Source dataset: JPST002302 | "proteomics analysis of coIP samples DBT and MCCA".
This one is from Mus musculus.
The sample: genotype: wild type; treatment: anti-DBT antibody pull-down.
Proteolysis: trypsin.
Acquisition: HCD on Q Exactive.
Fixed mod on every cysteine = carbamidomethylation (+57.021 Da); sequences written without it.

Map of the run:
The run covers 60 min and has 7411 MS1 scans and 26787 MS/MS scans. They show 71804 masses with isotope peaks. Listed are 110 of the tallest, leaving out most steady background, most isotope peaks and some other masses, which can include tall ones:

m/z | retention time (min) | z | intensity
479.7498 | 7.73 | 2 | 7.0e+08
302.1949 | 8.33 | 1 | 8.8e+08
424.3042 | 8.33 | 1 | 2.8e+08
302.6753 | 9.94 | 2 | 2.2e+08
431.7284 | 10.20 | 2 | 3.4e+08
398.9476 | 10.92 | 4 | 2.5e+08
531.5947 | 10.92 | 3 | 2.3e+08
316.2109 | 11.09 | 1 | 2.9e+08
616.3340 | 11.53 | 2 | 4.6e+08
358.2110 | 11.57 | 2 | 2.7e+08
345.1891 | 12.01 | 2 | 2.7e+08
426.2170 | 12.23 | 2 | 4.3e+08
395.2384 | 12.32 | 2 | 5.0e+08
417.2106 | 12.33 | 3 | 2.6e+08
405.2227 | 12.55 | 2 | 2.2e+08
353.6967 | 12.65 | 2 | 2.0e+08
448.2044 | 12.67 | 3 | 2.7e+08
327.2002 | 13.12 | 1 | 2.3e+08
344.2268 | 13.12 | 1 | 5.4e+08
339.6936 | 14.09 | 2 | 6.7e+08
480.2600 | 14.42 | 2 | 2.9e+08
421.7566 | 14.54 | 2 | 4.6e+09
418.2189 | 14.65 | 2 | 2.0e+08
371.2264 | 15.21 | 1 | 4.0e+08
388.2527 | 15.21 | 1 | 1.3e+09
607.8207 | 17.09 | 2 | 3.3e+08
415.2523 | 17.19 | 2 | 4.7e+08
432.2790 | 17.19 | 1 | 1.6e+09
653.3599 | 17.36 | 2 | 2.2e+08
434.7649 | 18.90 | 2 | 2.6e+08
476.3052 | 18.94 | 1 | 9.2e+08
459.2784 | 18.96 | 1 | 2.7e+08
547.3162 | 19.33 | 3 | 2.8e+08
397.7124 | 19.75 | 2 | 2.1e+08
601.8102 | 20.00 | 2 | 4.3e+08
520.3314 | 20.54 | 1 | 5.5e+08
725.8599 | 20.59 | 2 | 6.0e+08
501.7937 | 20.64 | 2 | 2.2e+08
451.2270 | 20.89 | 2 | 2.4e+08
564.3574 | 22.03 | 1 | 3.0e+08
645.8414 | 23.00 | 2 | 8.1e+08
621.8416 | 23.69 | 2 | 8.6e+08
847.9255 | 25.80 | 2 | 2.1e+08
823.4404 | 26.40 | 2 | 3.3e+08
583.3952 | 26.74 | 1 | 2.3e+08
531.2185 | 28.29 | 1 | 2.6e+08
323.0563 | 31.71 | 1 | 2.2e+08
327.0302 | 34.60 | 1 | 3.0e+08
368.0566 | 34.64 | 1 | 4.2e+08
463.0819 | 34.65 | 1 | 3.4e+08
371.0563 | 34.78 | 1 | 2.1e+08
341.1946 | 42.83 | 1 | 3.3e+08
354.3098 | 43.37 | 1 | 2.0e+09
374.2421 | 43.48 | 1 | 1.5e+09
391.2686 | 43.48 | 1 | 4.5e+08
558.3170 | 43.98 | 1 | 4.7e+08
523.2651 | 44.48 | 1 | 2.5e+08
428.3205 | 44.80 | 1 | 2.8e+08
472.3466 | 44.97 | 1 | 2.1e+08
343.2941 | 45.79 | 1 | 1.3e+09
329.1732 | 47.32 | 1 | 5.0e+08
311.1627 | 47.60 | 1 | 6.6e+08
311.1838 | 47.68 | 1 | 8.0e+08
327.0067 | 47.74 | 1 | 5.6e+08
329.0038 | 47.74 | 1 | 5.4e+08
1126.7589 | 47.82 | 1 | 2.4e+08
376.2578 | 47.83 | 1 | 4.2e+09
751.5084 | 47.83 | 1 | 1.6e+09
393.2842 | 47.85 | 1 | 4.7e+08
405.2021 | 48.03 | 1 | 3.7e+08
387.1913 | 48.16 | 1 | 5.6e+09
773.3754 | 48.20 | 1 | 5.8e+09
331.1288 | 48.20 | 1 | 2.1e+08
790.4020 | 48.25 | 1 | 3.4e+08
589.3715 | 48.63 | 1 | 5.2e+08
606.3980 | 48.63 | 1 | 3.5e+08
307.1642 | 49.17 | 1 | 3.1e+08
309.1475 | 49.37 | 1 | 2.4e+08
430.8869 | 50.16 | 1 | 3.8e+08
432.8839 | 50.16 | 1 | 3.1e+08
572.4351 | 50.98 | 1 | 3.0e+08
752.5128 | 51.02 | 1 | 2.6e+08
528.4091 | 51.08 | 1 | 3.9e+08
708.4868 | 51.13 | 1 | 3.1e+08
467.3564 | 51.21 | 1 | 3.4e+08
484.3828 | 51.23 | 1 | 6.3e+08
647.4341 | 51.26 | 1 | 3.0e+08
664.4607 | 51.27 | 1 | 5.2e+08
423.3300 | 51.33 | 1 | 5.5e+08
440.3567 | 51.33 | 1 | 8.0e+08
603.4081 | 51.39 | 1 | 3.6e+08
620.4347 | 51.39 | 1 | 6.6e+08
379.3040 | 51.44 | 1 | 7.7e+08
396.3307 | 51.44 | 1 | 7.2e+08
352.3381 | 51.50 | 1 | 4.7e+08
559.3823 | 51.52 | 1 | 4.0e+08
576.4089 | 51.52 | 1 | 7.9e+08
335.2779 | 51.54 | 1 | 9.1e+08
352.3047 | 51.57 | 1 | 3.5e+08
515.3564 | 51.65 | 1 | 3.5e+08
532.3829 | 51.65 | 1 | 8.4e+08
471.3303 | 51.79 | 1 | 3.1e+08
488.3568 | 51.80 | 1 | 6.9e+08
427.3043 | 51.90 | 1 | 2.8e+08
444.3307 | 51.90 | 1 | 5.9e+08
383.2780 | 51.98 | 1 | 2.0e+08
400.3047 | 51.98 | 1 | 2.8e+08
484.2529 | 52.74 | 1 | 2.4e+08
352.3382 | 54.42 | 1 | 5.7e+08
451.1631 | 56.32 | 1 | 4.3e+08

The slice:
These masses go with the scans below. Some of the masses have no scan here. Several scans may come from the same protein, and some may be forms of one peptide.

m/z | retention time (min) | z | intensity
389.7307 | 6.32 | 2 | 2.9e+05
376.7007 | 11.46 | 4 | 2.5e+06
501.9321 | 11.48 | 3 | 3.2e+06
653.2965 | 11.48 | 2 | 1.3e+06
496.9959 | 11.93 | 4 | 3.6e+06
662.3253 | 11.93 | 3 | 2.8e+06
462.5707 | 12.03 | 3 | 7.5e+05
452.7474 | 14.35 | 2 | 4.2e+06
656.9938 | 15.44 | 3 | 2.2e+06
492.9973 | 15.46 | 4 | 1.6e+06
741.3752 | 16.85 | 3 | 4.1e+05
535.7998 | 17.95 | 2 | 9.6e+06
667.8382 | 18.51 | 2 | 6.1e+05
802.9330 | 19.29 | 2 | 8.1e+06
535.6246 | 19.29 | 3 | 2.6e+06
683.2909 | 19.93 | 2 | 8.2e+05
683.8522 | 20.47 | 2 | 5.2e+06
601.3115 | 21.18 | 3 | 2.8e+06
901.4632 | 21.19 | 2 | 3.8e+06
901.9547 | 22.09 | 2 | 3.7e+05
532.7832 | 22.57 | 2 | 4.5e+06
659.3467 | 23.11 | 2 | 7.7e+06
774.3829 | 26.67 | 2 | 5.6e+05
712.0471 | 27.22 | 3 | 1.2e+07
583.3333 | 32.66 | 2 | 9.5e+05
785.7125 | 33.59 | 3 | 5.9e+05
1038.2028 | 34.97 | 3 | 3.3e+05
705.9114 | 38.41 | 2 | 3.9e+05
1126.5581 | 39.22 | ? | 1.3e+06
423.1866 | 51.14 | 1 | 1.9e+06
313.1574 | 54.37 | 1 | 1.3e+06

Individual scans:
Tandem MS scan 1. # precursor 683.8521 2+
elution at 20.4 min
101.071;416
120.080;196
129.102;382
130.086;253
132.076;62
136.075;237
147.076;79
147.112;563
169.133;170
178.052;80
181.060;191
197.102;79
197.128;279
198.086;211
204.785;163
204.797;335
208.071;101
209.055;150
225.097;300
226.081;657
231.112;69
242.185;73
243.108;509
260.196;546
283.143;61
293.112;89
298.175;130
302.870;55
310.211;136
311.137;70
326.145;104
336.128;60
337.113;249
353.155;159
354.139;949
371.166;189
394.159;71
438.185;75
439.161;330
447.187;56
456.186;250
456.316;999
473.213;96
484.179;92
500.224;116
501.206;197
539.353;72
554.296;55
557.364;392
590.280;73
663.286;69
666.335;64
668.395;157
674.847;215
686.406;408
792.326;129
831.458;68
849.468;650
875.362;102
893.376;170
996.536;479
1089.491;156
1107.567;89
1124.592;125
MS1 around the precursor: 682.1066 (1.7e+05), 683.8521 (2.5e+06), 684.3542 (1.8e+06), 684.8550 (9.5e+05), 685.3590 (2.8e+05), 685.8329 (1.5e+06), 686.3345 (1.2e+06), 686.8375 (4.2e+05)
Annotation: 456.316 -> y(4), 354.139 -> b(3)-NH3, 226.081 -> b(2)-NH3, 849.468 -> y(7), 147.112 -> y(1), 260.196 -> y(2), 243.108 -> b(2), 996.536 -> y(8), 101.071 -> a(1), 686.406 -> y(6), 557.364 -> y(5), 129.102 -> y(1)-H2O, 225.097 -> b(2)-H2O, 197.128 -> int PV, 130.086 -> y(1)-NH3, 136.075 -> immonium Y, 674.847 -> parent-H2O^2, 501.206 -> b(4)-NH3, 120.080 -> immonium F, 371.166 -> b(3), 169.133 -> int PV-CO, 893.376 -> b(7)-H2O, 353.155 -> b(3)-H2O, 668.395 -> y(6)-H2O, 1089.491 -> b(9)-H2O, 310.211 -> int PVI, 298.175 -> int TPV, 792.326 -> b(6)-H2O, 1124.592 -> y(9), 500.224 -> b(4)-H2O, 293.112 -> int YE, 1107.567 -> y(9)-NH3, 242.185 -> y(2)-H2O, 539.353 -> y(5)-H2O, 394.159 -> int YET, 311.137 -> int FY, 663.286 -> b(5)-H2O, 831.458 -> y(7)-H2O, 283.143 -> int FY-CO
Hits:
1. QNQFYETPVIK [very high]
Protein: Heterogeneous nuclear ribonucleoprotein U-like protein 1 (Hnrnpul1, Q8VDM6)

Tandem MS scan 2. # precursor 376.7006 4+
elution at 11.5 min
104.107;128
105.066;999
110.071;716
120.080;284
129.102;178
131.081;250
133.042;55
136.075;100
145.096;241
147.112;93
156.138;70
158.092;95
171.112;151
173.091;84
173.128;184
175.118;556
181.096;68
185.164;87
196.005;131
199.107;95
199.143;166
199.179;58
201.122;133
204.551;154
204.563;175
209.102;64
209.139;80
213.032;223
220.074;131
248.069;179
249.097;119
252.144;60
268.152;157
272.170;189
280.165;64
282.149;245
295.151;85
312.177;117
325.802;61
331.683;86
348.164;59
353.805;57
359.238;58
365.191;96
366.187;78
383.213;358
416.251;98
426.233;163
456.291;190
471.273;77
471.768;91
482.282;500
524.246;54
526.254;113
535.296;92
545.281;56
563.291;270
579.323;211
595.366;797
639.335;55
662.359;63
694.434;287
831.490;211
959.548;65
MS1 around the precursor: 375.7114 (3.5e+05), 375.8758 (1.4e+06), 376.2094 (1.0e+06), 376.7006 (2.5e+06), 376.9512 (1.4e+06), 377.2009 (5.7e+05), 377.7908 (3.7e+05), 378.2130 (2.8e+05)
Annotation: 595.366 -> y(5), 110.071 -> immonium H, 175.118 -> y(1), 482.282 -> y(4), 383.213 -> y(3), 694.434 -> y(6), 563.291 -> int PTVQH, 831.490 -> y(7), 248.069 -> b(2), 426.233 -> int PTVQ, 220.074 -> a(2), 312.177 -> y(2), 416.251 -> y(7)^2, 365.191 -> int VQH, 158.092 -> y(1)-NH3, 471.768 -> y(8)-NH3^2, 295.151 -> y(2)-NH3, 366.187 -> y(3)-NH3, 959.548 -> y(8), 662.359 -> int PTVQHV, 133.042 -> immonium C(cam)
Hits:
1. SCPTVQHVLVAHR [very high]
Protein: Acetyl-coenzyme A synthetase 2-like, mitochondrial (Acss1, Q99NB1)

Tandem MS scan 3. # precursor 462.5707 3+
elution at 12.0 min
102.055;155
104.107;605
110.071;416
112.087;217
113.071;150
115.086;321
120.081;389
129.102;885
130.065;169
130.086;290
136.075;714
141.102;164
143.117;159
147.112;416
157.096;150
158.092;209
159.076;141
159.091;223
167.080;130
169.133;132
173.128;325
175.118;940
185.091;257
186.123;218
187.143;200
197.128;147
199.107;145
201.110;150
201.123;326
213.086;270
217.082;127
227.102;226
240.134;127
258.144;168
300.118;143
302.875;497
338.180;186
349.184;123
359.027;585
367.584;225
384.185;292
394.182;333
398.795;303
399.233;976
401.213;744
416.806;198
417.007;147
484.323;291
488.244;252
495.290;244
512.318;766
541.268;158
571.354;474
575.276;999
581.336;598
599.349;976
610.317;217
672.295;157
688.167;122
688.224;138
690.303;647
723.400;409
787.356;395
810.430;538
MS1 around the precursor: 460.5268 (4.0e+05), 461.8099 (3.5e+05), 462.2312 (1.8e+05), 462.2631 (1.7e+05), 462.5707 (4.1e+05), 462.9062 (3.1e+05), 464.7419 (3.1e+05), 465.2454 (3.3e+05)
Annotation: 575.276 -> y(5), 399.233 -> b(3), 599.349 -> b(5), 175.118 -> y(1), 512.318 -> b(4), 401.213 -> y(3), 690.303 -> y(6), 581.336 -> b(5)-H2O, 571.354 -> a(5), 787.356 -> y(7), 394.182 -> y(7)^2, 384.185 -> y(3)-NH3, 484.323 -> a(4), 488.244 -> y(4), 495.290 -> b(4)-NH3, 112.087 -> immonium R-NH3, 158.092 -> y(1)-NH3, 672.295 -> y(6)-H2O, 102.055 -> immonium E, 201.110 -> y(3)^2, 300.118 -> int SPD
Hits:
1. RLEISPDSSPER [very high]
Protein: Plakophilin-2 (Pkp2, Q9CQ73)

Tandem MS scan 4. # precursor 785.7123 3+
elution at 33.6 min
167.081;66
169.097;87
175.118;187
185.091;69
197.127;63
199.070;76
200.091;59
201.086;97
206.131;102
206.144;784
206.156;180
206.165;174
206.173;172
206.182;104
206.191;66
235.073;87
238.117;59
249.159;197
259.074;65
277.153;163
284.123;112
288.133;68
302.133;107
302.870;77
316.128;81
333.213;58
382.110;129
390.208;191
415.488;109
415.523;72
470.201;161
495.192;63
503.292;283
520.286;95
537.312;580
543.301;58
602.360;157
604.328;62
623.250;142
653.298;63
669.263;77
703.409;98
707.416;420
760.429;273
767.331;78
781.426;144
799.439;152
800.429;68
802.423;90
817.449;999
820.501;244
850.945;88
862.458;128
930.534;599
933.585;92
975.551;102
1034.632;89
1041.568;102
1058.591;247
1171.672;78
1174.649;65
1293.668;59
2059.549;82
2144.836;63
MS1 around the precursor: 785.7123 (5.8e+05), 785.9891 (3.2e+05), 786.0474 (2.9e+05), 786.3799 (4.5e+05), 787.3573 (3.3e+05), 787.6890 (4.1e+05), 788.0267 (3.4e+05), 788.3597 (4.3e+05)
Annotation: 817.449 -> y(9), 930.534 -> y(10), 503.292 -> y(5), 760.429 -> y(8), 1058.591 -> y(11), 390.208 -> y(4), 175.118 -> y(1), 470.201 -> b(4)-H2O, 602.360 -> y(6), 799.439 -> y(9)-H2O, 382.110 -> int SM[+15.9949]M[+15.9949], 284.123 -> b(3)-H2O, 302.133 -> b(3), 1041.568 -> y(11)-NH3, 703.409 -> y(7), 201.086 -> b(2), 1171.672 -> y(12), 800.429 -> y(9)-NH3, 495.192 -> int SM[+15.9949]M[+15.9949]L
Hits:
1. EATWESVSM[+15.9949]M[+15.9949]LQLGGTVIGSAR [very high]
Protein: ATP-dependent 6-phosphofructokinase, muscle type (Pfkm, P47857)

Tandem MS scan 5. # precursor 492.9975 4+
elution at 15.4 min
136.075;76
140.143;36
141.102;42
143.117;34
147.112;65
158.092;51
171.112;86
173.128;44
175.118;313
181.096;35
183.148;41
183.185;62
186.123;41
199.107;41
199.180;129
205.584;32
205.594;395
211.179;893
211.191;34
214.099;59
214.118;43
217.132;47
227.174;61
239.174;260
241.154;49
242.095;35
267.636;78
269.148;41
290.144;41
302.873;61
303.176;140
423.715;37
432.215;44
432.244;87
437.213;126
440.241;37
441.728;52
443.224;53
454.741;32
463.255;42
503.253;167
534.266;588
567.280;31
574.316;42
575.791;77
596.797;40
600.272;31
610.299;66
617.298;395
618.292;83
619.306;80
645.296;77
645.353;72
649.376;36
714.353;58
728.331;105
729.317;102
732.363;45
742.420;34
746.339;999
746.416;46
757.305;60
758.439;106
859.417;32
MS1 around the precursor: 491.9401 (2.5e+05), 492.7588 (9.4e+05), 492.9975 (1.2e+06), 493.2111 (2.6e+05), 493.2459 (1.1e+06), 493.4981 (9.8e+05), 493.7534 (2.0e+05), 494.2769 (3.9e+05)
Annotation: 534.266 -> y(4), 617.298 -> y(5)-H2O, 175.118 -> y(1), 437.213 -> y(3), 619.306 -> b(12)^2, 267.636 -> y(4)^2, 575.791 -> b(11)^2, 610.299 -> b(12)-H2O^2, 714.353 -> y(6)-H2O, 443.224 -> int PTPF, 158.092 -> y(1)-NH3, 217.132 -> b(6)^3, 732.363 -> y(6), 290.144 -> y(2), 649.376 -> b(6), 454.741 -> b(8)^2, 567.280 -> b(11)-NH3^2
Hits:
1. KNVLGHMQQGGSPTPFDR [high]
Protein: ATP-dependent 6-phosphofructokinase, muscle type (Pfkm, P47857)

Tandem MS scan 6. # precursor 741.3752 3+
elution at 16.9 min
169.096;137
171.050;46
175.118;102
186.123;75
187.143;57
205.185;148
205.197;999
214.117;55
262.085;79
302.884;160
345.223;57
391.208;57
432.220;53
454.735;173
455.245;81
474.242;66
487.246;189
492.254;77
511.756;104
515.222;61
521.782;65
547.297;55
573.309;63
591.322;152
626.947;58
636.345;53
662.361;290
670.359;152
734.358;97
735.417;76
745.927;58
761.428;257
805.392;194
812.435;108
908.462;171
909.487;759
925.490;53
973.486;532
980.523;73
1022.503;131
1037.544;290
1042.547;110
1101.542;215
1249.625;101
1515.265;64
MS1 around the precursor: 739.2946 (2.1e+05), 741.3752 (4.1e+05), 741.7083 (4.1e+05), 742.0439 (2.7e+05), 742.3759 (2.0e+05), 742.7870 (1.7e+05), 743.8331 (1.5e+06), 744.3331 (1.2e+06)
Annotation: none
Hits: no reliable match

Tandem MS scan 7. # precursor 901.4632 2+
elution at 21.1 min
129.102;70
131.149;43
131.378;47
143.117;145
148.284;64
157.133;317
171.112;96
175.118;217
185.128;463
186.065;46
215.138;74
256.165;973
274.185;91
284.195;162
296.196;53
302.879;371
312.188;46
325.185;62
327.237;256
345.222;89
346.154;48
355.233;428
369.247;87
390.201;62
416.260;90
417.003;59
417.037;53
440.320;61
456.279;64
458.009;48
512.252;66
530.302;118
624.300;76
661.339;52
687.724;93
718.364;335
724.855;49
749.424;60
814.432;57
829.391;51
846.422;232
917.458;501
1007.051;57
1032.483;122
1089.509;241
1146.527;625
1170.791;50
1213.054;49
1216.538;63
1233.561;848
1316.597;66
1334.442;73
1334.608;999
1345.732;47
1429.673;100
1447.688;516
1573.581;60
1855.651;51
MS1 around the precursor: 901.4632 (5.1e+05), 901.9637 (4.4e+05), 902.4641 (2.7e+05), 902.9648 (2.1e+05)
Annotation: 1334.608 -> y(14), 256.165 -> b(3), 1233.561 -> y(13), 1146.527 -> y(12), 1447.688 -> y(15), 917.458 -> y(9), 185.128 -> b(2), 355.233 -> b(4), 718.364 -> y(7), 157.133 -> a(2), 327.237 -> a(4), 1089.509 -> y(11), 846.422 -> y(8), 175.118 -> y(1), 284.195 -> int IAV, 143.117 -> int AV-CO, 1032.483 -> y(10), 530.302 -> y(5), 1429.673 -> y(15)-H2O, 171.112 -> int AV, 274.185 -> y(2), 416.260 -> y(4), 345.222 -> y(3), 215.138 -> int LT, 1316.597 -> y(14)-H2O, 1216.538 -> y(13)-NH3, 661.339 -> y(6), 829.391 -> y(8)-NH3
Hits:
1. AIAVLTSGGDAQGMNAAVR [very high]
Protein: ATP-dependent 6-phosphofructokinase, muscle type (Pfkm, P47857)

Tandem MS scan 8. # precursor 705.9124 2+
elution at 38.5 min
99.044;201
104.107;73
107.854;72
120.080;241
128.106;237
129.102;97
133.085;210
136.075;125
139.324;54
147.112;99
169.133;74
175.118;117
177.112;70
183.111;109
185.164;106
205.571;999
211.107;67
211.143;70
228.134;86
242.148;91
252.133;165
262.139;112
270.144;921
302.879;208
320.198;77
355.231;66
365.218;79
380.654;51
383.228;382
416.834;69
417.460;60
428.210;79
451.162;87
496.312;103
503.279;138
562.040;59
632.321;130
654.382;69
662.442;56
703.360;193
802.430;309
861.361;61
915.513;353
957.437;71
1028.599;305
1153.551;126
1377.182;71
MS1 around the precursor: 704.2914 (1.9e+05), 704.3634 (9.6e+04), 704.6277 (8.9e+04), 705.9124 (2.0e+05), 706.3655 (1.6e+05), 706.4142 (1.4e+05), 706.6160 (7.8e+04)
Annotation: 270.144 -> b(2), 383.228 -> b(3), 915.513 -> y(9), 802.430 -> y(8), 1028.599 -> y(10), 128.106 -> a(1), 703.360 -> y(7), 252.133 -> b(2)-H2O, 503.279 -> y(5), 632.321 -> y(6), 262.139 -> y(2), 496.312 -> b(4), 147.112 -> y(1), 129.102 -> y(1)-H2O, 242.148 -> a(2), 228.134 -> int NI, 365.218 -> b(3)-H2O, 355.231 -> a(3)
Hits:
1. [+42.0106]-LNIIIVAEGAIDK [moderate]
Protein: ATP-dependent 6-phosphofructokinase, muscle type (Pfkm, P47857), if the peptide is right

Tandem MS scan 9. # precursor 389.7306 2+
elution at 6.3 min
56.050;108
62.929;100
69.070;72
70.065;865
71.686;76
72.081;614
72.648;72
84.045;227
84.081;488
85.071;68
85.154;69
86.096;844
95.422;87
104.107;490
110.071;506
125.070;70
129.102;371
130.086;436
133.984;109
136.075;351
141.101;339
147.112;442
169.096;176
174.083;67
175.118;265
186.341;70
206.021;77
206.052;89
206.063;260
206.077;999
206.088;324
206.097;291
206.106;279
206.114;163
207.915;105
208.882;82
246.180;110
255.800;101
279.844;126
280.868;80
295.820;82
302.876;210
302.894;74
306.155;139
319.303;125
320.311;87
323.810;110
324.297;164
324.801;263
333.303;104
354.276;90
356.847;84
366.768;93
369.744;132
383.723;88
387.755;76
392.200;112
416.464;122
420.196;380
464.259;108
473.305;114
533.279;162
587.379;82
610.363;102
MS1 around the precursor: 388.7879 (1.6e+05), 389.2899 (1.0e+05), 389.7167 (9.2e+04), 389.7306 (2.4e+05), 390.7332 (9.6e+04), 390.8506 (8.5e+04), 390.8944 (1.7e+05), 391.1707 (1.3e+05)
Annotation: 70.065 -> a(1), 86.096 -> immonium L/I, 72.081 -> immonium V, 110.071 -> immonium H, 84.081 -> immonium K-NH3, 147.112 -> y(1), 130.086 -> y(1)-NH3, 420.196 -> b(4), 129.102 -> y(1)-H2O, 141.101 -> a(2), 169.096 -> b(2), 533.279 -> b(5), 306.155 -> b(3), 473.305 -> y(4), 392.200 -> a(4), 246.180 -> y(2), 464.259 -> int HNLV, 610.363 -> y(5)
Hits:
1. [+26.0157]-AAHNLVK [moderate]
Protein: ATP-dependent 6-phosphofructokinase, muscle type (Pfkm, P47857), if the peptide is right

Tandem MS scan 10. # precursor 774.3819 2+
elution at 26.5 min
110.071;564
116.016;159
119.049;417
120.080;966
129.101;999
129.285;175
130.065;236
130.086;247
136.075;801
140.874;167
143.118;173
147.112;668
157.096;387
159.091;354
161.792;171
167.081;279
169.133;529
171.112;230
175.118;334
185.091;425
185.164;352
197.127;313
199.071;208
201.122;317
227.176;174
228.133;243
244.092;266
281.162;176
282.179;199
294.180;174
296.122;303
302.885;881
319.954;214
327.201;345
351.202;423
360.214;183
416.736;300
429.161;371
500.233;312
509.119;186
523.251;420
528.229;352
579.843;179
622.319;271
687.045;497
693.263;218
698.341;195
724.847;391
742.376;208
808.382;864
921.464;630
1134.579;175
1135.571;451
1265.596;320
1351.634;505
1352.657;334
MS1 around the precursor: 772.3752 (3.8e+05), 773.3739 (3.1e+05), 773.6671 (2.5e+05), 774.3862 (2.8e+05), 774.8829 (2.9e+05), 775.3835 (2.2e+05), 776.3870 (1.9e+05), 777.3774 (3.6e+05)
Annotation: 129.101 -> y(1)-H2O, 120.080 -> immonium F, 808.382 -> y(8), 147.112 -> y(1), 921.464 -> y(9), 169.133 -> a(2), 1351.634 -> y(13), 1135.571 -> y(11), 351.202 -> y(3), 523.251 -> y(5), 724.847 -> y(14)^2, 429.161 -> int PSEN[+0.9840], 528.229 -> b(5), 197.127 -> b(2), 500.233 -> a(5), 622.319 -> y(6), 130.086 -> y(1)-NH3, 294.180 -> y(2)
Hits:
1. VPSEN[+0.9840]VLGEVGDGFK [high]
Protein: Very long-chain specific acyl-CoA dehydrogenase, mitochondrial (Acadvl, P50544)

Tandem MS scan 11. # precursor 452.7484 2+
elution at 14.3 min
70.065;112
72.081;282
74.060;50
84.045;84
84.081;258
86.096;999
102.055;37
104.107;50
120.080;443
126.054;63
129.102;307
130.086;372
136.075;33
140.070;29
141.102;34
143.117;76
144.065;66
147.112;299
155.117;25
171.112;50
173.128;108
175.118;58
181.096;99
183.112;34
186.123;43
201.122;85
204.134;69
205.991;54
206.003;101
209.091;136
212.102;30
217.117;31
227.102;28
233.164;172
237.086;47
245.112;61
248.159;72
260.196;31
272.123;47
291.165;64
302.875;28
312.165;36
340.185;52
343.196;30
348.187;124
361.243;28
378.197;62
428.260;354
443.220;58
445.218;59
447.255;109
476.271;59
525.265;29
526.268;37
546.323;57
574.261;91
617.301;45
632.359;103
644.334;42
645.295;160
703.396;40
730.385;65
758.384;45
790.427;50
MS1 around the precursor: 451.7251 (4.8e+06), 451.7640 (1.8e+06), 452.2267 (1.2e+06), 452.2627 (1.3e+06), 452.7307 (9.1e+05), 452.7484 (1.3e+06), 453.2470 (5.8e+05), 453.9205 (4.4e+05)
Annotation: 86.096 -> immonium L/I, 120.080 -> immonium F, 130.086 -> y(1)-NH3, 129.102 -> y(1)-H2O, 147.112 -> y(1), 84.081 -> immonium K-NH3, 645.295 -> b(5), 574.261 -> b(4), 84.045 -> immonium E-H2O, 730.385 -> a(6), 445.218 -> b(3), 758.384 -> b(6), 617.301 -> a(5), 102.055 -> immonium E, 260.196 -> y(2)
Hits:
1. [+26.0157]-RFDEAIK [low]
Protein: ATP-dependent 6-phosphofructokinase, muscle type (Pfkm, P47857), if the peptide is right

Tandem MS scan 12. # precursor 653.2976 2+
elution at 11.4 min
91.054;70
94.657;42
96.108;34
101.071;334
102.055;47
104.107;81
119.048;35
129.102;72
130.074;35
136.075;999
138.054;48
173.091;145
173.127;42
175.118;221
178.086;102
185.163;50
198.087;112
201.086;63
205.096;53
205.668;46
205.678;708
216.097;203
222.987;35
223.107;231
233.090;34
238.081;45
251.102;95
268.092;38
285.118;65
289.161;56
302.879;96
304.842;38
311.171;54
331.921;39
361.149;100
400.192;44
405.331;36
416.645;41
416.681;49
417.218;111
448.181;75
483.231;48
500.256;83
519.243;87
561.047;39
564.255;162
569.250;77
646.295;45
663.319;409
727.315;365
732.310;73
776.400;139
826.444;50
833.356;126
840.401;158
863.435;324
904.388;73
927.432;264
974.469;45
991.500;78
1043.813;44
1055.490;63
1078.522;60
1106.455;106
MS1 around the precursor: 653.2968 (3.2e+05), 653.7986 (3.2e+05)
Annotation: 136.075 -> immonium Y, 663.319 -> y(5)-CH4SO, 727.315 -> y(5), 101.071 -> immonium Q, 863.435 -> y(7)-CH4SO, 927.432 -> y(7), 223.107 -> a(2), 175.118 -> y(1), 564.255 -> y(4), 840.401 -> y(6), 776.400 -> y(6)-CH4SO, 417.218 -> y(3), 361.149 -> b(3)-H2O, 251.102 -> b(2), 519.243 -> y(8)-H2O^2, 500.256 -> y(4)-CH4SO, 448.181 -> b(4)-H2O, 1055.490 -> y(8), 1078.522 -> y(9)-CH4SO, 289.161 -> y(2), 400.192 -> y(3)-NH3, 233.090 -> b(2)-H2O
Hits:
1. YSQSIYM[+15.9949]QNR [very high]
Protein: Plakophilin-2 (Pkp2, Q9CQ73)

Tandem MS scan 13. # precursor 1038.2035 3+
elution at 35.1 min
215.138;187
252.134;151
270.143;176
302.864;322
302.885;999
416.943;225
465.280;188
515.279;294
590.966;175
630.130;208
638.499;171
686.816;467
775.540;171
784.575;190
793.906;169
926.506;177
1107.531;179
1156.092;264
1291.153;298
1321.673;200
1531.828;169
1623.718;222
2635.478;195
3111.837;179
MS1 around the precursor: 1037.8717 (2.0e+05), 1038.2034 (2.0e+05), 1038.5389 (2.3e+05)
Annotation: none
Hits: unassigned

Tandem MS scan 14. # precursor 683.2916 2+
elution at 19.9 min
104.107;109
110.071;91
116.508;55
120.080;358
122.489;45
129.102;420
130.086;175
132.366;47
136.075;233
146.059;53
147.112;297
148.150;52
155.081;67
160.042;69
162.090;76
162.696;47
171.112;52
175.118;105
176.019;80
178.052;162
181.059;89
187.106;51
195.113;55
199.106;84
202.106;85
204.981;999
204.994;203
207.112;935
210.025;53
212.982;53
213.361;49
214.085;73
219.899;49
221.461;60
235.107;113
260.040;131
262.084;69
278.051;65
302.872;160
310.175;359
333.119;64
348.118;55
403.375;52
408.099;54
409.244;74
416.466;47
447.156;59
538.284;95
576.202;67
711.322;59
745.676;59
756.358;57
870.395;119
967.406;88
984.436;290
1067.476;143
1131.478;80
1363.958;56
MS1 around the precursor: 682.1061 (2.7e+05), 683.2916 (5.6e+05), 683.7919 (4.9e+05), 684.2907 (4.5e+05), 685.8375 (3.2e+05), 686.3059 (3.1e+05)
Annotation: 207.112 -> a(2), 129.102 -> y(1)-H2O, 310.175 -> y(2), 120.080 -> immonium F, 147.112 -> y(1), 984.436 -> y(7), 136.075 -> immonium Y, 130.086 -> y(1)-NH3, 1067.476 -> y(8)-CH4SO, 870.395 -> y(6), 235.107 -> b(2), 538.284 -> y(4), 967.406 -> y(7)-NH3, 1131.478 -> y(8), 409.244 -> y(3), 262.084 -> int M[+15.9949]N, 576.202 -> int NNW[+31.9898]E, 333.119 -> int NW[+31.9898], 756.358 -> y(5), 348.118 -> int W[+31.9898]E
Hits:
1. SFM[+15.9949]NNW[+31.9898]EVYK [high]
Protein: ATP-dependent 6-phosphofructokinase, muscle type (Pfkm, P47857)

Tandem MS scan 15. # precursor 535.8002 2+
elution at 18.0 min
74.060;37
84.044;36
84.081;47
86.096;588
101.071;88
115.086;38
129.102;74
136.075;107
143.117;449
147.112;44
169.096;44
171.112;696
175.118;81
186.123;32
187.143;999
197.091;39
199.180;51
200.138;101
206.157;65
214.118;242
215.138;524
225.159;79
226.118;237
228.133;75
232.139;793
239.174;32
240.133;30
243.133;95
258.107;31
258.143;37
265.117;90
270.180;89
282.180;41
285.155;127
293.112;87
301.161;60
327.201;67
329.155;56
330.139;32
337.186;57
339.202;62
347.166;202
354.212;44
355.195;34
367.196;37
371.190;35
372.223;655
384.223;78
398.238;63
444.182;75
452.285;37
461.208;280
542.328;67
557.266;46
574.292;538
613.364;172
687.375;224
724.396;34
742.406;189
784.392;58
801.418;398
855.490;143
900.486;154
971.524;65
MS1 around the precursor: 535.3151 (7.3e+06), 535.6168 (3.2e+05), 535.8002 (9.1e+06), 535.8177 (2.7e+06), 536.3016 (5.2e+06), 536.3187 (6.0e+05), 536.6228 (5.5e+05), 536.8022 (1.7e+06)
Annotation: 232.139 -> y(2), 171.112 -> b(2), 86.096 -> immonium L/I, 574.292 -> y(5), 143.117 -> a(2), 801.418 -> y(7), 461.208 -> y(4), 214.118 -> int VN, 687.375 -> y(6), 347.166 -> y(3), 900.486 -> y(8), 285.155 -> int AVN, 200.138 -> int NI-CO, 270.180 -> b(3), 175.118 -> y(1), 384.223 -> b(4), 228.133 -> int NI, 444.182 -> y(4)-NH3, 327.201 -> int VNI, 971.524 -> y(9), 398.238 -> int AVNI, 784.392 -> y(7)-NH3, 329.155 -> y(3)-H2O, 557.266 -> y(5)-NH3, 367.196 -> b(4)-NH3, 330.139 -> y(3)-NH3, 186.123 -> int VN-CO
Hits:
1. VAVNILNN[+0.9840]GR [very high]
Protein: Very long-chain specific acyl-CoA dehydrogenase, mitochondrial (Acadvl, P50544)

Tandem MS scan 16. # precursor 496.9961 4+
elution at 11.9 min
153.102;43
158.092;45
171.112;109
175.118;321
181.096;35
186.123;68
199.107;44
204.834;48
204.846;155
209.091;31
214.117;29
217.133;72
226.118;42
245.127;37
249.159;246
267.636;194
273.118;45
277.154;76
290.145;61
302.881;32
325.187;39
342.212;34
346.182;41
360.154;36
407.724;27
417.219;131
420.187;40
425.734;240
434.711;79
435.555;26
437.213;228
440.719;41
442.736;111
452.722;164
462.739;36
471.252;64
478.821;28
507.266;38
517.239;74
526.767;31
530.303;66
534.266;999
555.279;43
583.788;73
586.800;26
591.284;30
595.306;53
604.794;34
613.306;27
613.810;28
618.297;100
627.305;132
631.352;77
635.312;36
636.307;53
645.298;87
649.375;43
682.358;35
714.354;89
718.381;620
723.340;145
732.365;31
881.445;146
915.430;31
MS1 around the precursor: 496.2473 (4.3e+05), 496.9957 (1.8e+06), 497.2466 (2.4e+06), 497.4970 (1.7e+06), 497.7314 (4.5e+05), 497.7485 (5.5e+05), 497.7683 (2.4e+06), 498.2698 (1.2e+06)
Against scan 5, this peptide measures about 15.99 Da heavier. Recurring here: that scan's b(6), b(6)^3, y(1), y(2), y(3), y(4), y(4)^2 and y(6). Shifted by that mass, divided by the ion's charge: that scan's b(8)^2 to 462.739, b(11)^2 to 583.788, b(12)^2 to 627.305.
Annotation: 534.266 -> y(4), 175.118 -> y(1), 437.213 -> y(3), 267.636 -> y(4)^2, 627.305 -> b(12)^2, 171.112 -> int LG, 714.354 -> y(6)-H2O, 517.239 -> y(4)-NH3, 583.788 -> b(11)^2, 217.133 -> b(6)^3, 186.123 -> int NV-CO, 290.145 -> y(2), 158.092 -> y(1)-NH3, 273.118 -> y(2)-NH3, 199.107 -> int PT, 555.279 -> b(10)^2, 649.375 -> b(6), 226.118 -> b(2)-NH3, 420.187 -> y(3)-NH3, 245.127 -> int PF, 462.739 -> b(8)^2, 360.154 -> int PFD, 635.312 -> y(5), 181.096 -> int PT-H2O, 342.212 -> b(3), 732.365 -> y(6), 526.767 -> b(9)^2, 915.430 -> y(9)-H2O, 214.117 -> int NV
Hits:
1. KNVLGHM[+15.9949]QQGGSPTPFDR [very high]
Protein: ATP-dependent 6-phosphofructokinase, muscle type (Pfkm, P47857)
Probably mixed in: IYSTLAGNR (2+, m/z 497.77): 277.154 -> b(2), 346.182 -> y(3), 417.219 -> y(4), 530.303 -> y(5), 631.352 -> y(6), 718.381 -> y(7), 881.445 -> y(8)

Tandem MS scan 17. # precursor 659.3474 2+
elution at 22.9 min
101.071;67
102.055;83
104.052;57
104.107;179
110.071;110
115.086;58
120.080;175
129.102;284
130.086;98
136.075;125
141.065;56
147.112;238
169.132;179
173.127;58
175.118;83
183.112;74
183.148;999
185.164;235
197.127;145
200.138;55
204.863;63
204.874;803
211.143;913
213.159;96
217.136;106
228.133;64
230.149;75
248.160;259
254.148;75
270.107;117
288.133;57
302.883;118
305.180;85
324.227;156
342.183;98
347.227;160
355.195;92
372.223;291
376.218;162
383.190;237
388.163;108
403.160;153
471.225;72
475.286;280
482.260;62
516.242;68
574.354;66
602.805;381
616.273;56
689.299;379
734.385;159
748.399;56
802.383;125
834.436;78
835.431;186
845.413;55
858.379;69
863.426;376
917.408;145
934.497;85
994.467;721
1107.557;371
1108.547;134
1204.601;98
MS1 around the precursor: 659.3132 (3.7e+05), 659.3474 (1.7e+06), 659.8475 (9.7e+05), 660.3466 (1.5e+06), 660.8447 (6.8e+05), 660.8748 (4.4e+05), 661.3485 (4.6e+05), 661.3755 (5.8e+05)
Annotation: 183.148 -> a(2), 211.143 -> b(2), 994.467 -> y(8), 602.805 -> y(10)^2, 863.426 -> y(7), 1107.557 -> y(9), 129.102 -> y(1)-H2O, 475.286 -> y(4), 248.160 -> y(2), 147.112 -> y(1), 347.227 -> y(3), 734.385 -> y(6), 324.227 -> b(3), 388.163 -> int CVQ, 130.086 -> y(1)-NH3, 1204.601 -> y(10), 342.183 -> int PLM, 102.055 -> immonium E, 230.149 -> y(2)-H2O, 471.225 -> int PLME, 101.071 -> immonium Q, 574.354 -> y(5), 228.133 -> int VQ, 104.052 -> immonium M, 845.413 -> y(7)-H2O, 200.138 -> int VQ-CO
Hits:
1. LPLMECVQVTK [very high]
Protein: ATP-dependent 6-phosphofructokinase, muscle type (Pfkm, P47857) (or a close relative)

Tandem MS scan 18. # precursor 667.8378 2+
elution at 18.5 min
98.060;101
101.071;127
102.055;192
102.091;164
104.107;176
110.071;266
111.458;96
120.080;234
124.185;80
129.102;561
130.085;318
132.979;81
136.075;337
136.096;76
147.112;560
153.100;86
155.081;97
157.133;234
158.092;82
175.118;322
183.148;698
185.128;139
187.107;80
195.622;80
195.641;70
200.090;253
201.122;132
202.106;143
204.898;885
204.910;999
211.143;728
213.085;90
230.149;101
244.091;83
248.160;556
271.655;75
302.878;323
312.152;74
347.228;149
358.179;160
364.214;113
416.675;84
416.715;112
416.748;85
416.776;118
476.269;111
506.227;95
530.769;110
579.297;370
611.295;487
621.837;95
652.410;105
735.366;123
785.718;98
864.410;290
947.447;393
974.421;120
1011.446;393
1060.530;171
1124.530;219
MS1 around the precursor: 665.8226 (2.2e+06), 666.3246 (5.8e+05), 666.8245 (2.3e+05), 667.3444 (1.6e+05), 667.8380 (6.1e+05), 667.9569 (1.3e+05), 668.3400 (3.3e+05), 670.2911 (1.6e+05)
Against scan 17, this peptide measures about 16.98 Da heavier. Recurring here: scan 17's b(2), y(1), y(2) and y(3). Shifted by that mass, divided by the ion's charge: scan 17's y(8) to 1011.446, y(9) to 1124.530, y(10)^2 to 611.295.
Annotation: 211.143 -> b(2), 183.148 -> a(2), 129.102 -> y(1)-H2O, 147.112 -> y(1), 248.160 -> y(2), 611.295 -> y(10)^2, 1011.446 -> y(8), 947.447 -> y(8)-CH4SO, 579.297 -> y(10)-CH4SO^2, 130.085 -> y(1)-NH3, 864.410 -> y(7), 1124.530 -> y(9), 102.055 -> immonium E, 1060.530 -> y(9)-CH4SO, 358.179 -> int PLM[+15.9949], 347.228 -> y(3), 735.366 -> y(6), 476.269 -> y(4), 230.149 -> y(2)-H2O, 506.227 -> y(8)^2
Hits:
1. LPLM[+15.9949]ECVQ[+0.9840]VTK [very high]
Protein: ATP-dependent 6-phosphofructokinase, muscle type (Pfkm, P47857) (or a close relative)

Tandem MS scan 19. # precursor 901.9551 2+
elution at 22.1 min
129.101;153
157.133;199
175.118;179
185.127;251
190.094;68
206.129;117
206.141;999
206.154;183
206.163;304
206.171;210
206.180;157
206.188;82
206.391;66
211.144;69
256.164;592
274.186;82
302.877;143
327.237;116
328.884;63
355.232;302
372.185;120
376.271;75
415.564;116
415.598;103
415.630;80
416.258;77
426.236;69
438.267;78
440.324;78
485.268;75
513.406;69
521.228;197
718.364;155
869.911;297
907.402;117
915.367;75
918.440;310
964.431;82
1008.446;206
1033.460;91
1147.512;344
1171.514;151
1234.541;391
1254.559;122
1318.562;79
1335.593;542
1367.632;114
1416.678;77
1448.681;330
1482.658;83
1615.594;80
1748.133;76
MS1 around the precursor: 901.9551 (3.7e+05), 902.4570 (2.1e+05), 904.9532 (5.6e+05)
Relative to scan 7, this peptide measures about 0.98 Da heavier. Shared peaks include scan 7's b(2), b(3), b(4), y(1), y(2), y(4) and y(7). Moved by the same mass: that scan's y(9) to 918.440, y(10) to 1033.460, y(12) to 1147.512, y(13) to 1234.541, y(14) to 1335.593.
Annotation: 256.164 -> b(3), 1335.593 -> y(14), 1234.541 -> y(13), 1147.512 -> y(12), 1448.681 -> y(15), 918.440 -> y(9), 355.232 -> b(4), 185.127 -> b(2), 157.133 -> a(2), 175.118 -> y(1), 718.364 -> y(7), 327.237 -> a(4), 1033.460 -> y(10), 274.186 -> y(2), 1318.562 -> y(14)-NH3, 416.258 -> y(4)
Hits:
1. AIAVLTSGGDAQ[+0.9840]GMNAAVR [high]
Protein: ATP-dependent 6-phosphofructokinase, muscle type (Pfkm, P47857)

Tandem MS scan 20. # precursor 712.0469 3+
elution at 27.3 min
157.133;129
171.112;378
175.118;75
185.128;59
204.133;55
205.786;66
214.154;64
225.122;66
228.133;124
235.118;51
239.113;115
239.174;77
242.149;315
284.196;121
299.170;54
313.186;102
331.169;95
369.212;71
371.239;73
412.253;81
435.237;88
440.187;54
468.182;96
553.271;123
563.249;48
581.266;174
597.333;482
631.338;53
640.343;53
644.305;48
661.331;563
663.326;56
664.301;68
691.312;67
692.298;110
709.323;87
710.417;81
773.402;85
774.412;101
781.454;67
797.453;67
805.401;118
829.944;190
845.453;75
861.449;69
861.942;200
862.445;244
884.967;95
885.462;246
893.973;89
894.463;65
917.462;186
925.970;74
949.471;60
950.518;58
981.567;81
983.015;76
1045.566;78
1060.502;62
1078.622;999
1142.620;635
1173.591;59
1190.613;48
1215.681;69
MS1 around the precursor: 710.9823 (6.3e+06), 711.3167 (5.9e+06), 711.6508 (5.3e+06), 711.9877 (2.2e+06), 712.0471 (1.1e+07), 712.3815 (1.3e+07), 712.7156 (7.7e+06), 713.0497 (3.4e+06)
Annotation: 1078.622 -> y(10)-CH4SO, 1142.620 -> y(10), 661.331 -> y(5), 597.333 -> y(5)-CH4SO, 171.112 -> b(2), 862.445 -> y(15)^2 M+1, 861.942 -> y(15)^2, 829.944 -> y(15)-CH4SO^2, 917.462 -> y(16)-NH3^2, 284.196 -> b(3), 805.401 -> y(14)^2, 313.186 -> int AIQ, 774.412 -> y(6), 468.182 -> int NDTH, 331.169 -> y(5)^2, 893.973 -> y(16)-CH4SO^2, 435.237 -> y(3), 773.402 -> y(14)-CH4SO^2, 412.253 -> b(4), 981.567 -> y(9)-CH4SO, 710.417 -> y(6)-CH4SO, 1045.566 -> y(9), 845.453 -> y(7), 175.118 -> y(1), 925.970 -> y(16)^2, 371.239 -> y(3)-CH4SO, 369.212 -> int PSLA, 1215.681 -> y(11)-CH4SO, 781.454 -> y(7)-CH4SO, 299.170 -> y(5)-CH4SO^2, 631.338 -> y(11)-H2O^2, 640.343 -> y(11)^2, 644.305 -> y(5)-NH3
Hits:
1. VAIQLNDTHPSLAIPELM[+15.9949]R [very low]
Protein: Glycogen phosphorylase, muscle form (Pygm, Q9WUB3), if the peptide is right

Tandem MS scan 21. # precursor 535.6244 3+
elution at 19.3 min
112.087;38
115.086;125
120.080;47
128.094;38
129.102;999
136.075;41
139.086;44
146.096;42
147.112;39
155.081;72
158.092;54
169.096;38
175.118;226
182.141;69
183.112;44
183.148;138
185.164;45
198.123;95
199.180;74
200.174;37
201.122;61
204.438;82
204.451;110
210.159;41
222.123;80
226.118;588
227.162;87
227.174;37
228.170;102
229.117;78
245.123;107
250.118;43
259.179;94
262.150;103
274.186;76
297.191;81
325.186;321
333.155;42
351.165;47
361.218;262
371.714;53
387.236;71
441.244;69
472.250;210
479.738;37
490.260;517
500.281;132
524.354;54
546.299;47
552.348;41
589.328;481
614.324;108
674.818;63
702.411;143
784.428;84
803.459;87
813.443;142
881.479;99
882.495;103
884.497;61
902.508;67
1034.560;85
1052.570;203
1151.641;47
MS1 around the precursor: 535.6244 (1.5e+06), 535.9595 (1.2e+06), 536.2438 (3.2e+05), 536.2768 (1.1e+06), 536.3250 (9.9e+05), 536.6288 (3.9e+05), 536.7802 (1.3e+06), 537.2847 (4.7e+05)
Annotation: 175.118 -> y(1), 500.281 -> y(4), 614.324 -> y(5), 881.479 -> y(8), 784.428 -> y(7), 274.186 -> y(2), 199.180 -> a(2), 441.244 -> y(8)^2, 158.092 -> y(1)-NH3, 112.087 -> immonium R-NH3, 227.174 -> b(2)
Hits:
1. IIEEAPAPGINPEVR [high]
Protein: Methylcrotonoyl-CoA carboxylase subunit alpha, mitochondrial (Mccc1, Q99MR8)

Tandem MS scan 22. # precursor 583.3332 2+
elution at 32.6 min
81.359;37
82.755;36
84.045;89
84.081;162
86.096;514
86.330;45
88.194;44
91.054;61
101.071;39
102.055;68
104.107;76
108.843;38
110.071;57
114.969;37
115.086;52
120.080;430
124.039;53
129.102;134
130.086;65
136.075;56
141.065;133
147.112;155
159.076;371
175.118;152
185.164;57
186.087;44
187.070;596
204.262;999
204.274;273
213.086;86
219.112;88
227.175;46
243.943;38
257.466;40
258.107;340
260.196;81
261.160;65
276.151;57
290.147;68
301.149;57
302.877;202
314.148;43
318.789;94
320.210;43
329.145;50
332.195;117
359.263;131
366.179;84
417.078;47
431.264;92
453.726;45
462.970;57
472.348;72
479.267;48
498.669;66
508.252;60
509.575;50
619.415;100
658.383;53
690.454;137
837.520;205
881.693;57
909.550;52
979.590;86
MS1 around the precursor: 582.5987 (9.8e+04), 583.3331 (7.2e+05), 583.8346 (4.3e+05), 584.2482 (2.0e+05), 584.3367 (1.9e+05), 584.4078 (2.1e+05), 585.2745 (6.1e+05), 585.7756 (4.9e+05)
Annotation: 187.070 -> b(2), 86.096 -> immonium L/I, 120.080 -> immonium F, 159.076 -> a(2), 258.107 -> b(3), 837.520 -> y(7), 84.081 -> immonium K-NH3, 147.112 -> y(1), 690.454 -> y(6), 129.102 -> y(1)-H2O, 359.263 -> y(3), 332.195 -> int AFI, 619.415 -> y(5), 431.264 -> int AFIV, 84.045 -> immonium E-H2O, 219.112 -> int AF, 979.590 -> y(9), 366.179 -> int FAF, 260.196 -> y(2), 472.348 -> y(4), 290.147 -> int AAF, 102.055 -> immonium E, 261.160 -> int FI, 130.086 -> y(1)-NH3, 301.149 -> a(4), 329.145 -> b(4), 479.267 -> int FAFI
Hits:
1. GEAAFAFIVLK [very high]
Protein: Acetyl-coenzyme A synthetase 2-like, mitochondrial (Acss1, Q99NB1)

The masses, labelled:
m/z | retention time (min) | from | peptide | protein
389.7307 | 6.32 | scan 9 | [+26.0157]-AAHNLVK (uncertain) | Pfkm, if the peptide is right
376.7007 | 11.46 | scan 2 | SCPTVQHVLVAHR | Acss1
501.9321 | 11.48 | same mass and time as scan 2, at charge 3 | SCPTVQHVLVAHR | Acss1
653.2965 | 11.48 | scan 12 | YSQSIYM[+15.9949]QNR | Pkp2
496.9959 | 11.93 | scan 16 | KNVLGHM[+15.9949]QQGGSPTPFDR | Pfkm
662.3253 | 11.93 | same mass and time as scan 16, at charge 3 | KNVLGHM[+15.9949]QQGGSPTPFDR | Pfkm
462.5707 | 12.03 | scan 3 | RLEISPDSSPER | Pkp2
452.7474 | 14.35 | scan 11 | [+26.0157]-RFDEAIK (uncertain) | Pfkm, if the peptide is right
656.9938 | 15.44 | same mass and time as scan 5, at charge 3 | KNVLGHMQQGGSPTPFDR | Pfkm
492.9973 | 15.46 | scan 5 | KNVLGHMQQGGSPTPFDR | Pfkm
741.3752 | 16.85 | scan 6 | unknown | -
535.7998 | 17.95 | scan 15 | VAVNILNN[+0.9840]GR | Acadvl
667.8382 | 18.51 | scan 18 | LPLM[+15.9949]ECVQ[+0.9840]VTK | Pfkm (or a close relative)
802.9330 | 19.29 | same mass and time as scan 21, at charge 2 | IIEEAPAPGINPEVR | Mccc1
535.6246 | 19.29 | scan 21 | IIEEAPAPGINPEVR | Mccc1
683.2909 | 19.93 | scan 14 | SFM[+15.9949]NNW[+31.9898]EVYK | Pfkm
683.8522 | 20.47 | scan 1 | QNQFYETPVIK | Hnrnpul1
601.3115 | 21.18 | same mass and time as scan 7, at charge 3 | AIAVLTSGGDAQGMNAAVR | Pfkm
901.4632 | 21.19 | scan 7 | AIAVLTSGGDAQGMNAAVR | Pfkm
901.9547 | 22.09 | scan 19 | AIAVLTSGGDAQ[+0.9840]GMNAAVR | Pfkm
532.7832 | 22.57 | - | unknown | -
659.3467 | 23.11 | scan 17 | LPLMECVQVTK | Pfkm (or a close relative)
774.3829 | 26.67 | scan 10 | VPSEN[+0.9840]VLGEVGDGFK | Acadvl
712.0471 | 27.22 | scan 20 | VAIQLNDTHPSLAIPELM[+15.9949]R (only a guess) | Pygm, if the peptide is right
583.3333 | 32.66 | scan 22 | GEAAFAFIVLK | Acss1
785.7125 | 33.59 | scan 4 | EATWESVSM[+15.9949]M[+15.9949]LQLGGTVIGSAR | Pfkm
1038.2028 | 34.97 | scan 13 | unknown | -
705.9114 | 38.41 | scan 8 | [+42.0106]-LNIIIVAEGAIDK (uncertain) | Pfkm, if the peptide is right
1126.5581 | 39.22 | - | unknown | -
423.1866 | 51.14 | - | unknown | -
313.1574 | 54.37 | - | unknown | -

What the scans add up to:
- Scans 2 and 22: 2 peptides of Acetyl-coenzyme A synthetase 2-like, mitochondrial (Acss1, Q99NB1). These scans cover residues 234-246 and 582-592 of its 682 residues.
- Scans 3 and 12: 2 peptides of Plakophilin-2 (Pkp2, Q9CQ73). These scans cover residues 147-158 and 540-549 of its 795 residues.
- Scans 4, 5, 7, 14, 16, 17, 18 and 19: 5 peptides of ATP-dependent 6-phosphofructokinase, muscle type (Pfkm, P47857). These scans cover residues 17-35, 67-88, 346-356, 377-386 and 656-673 of its 780 residues. 1 of the peptides could also come from a close relative. Scans 8, 9 and 11 may belong here too.
- Scans 10 and 15: 2 peptides of Very long-chain specific acyl-CoA dehydrogenase, mitochondrial (Acadvl, P50544). These scans cover residues 318-342 of its 656 residues.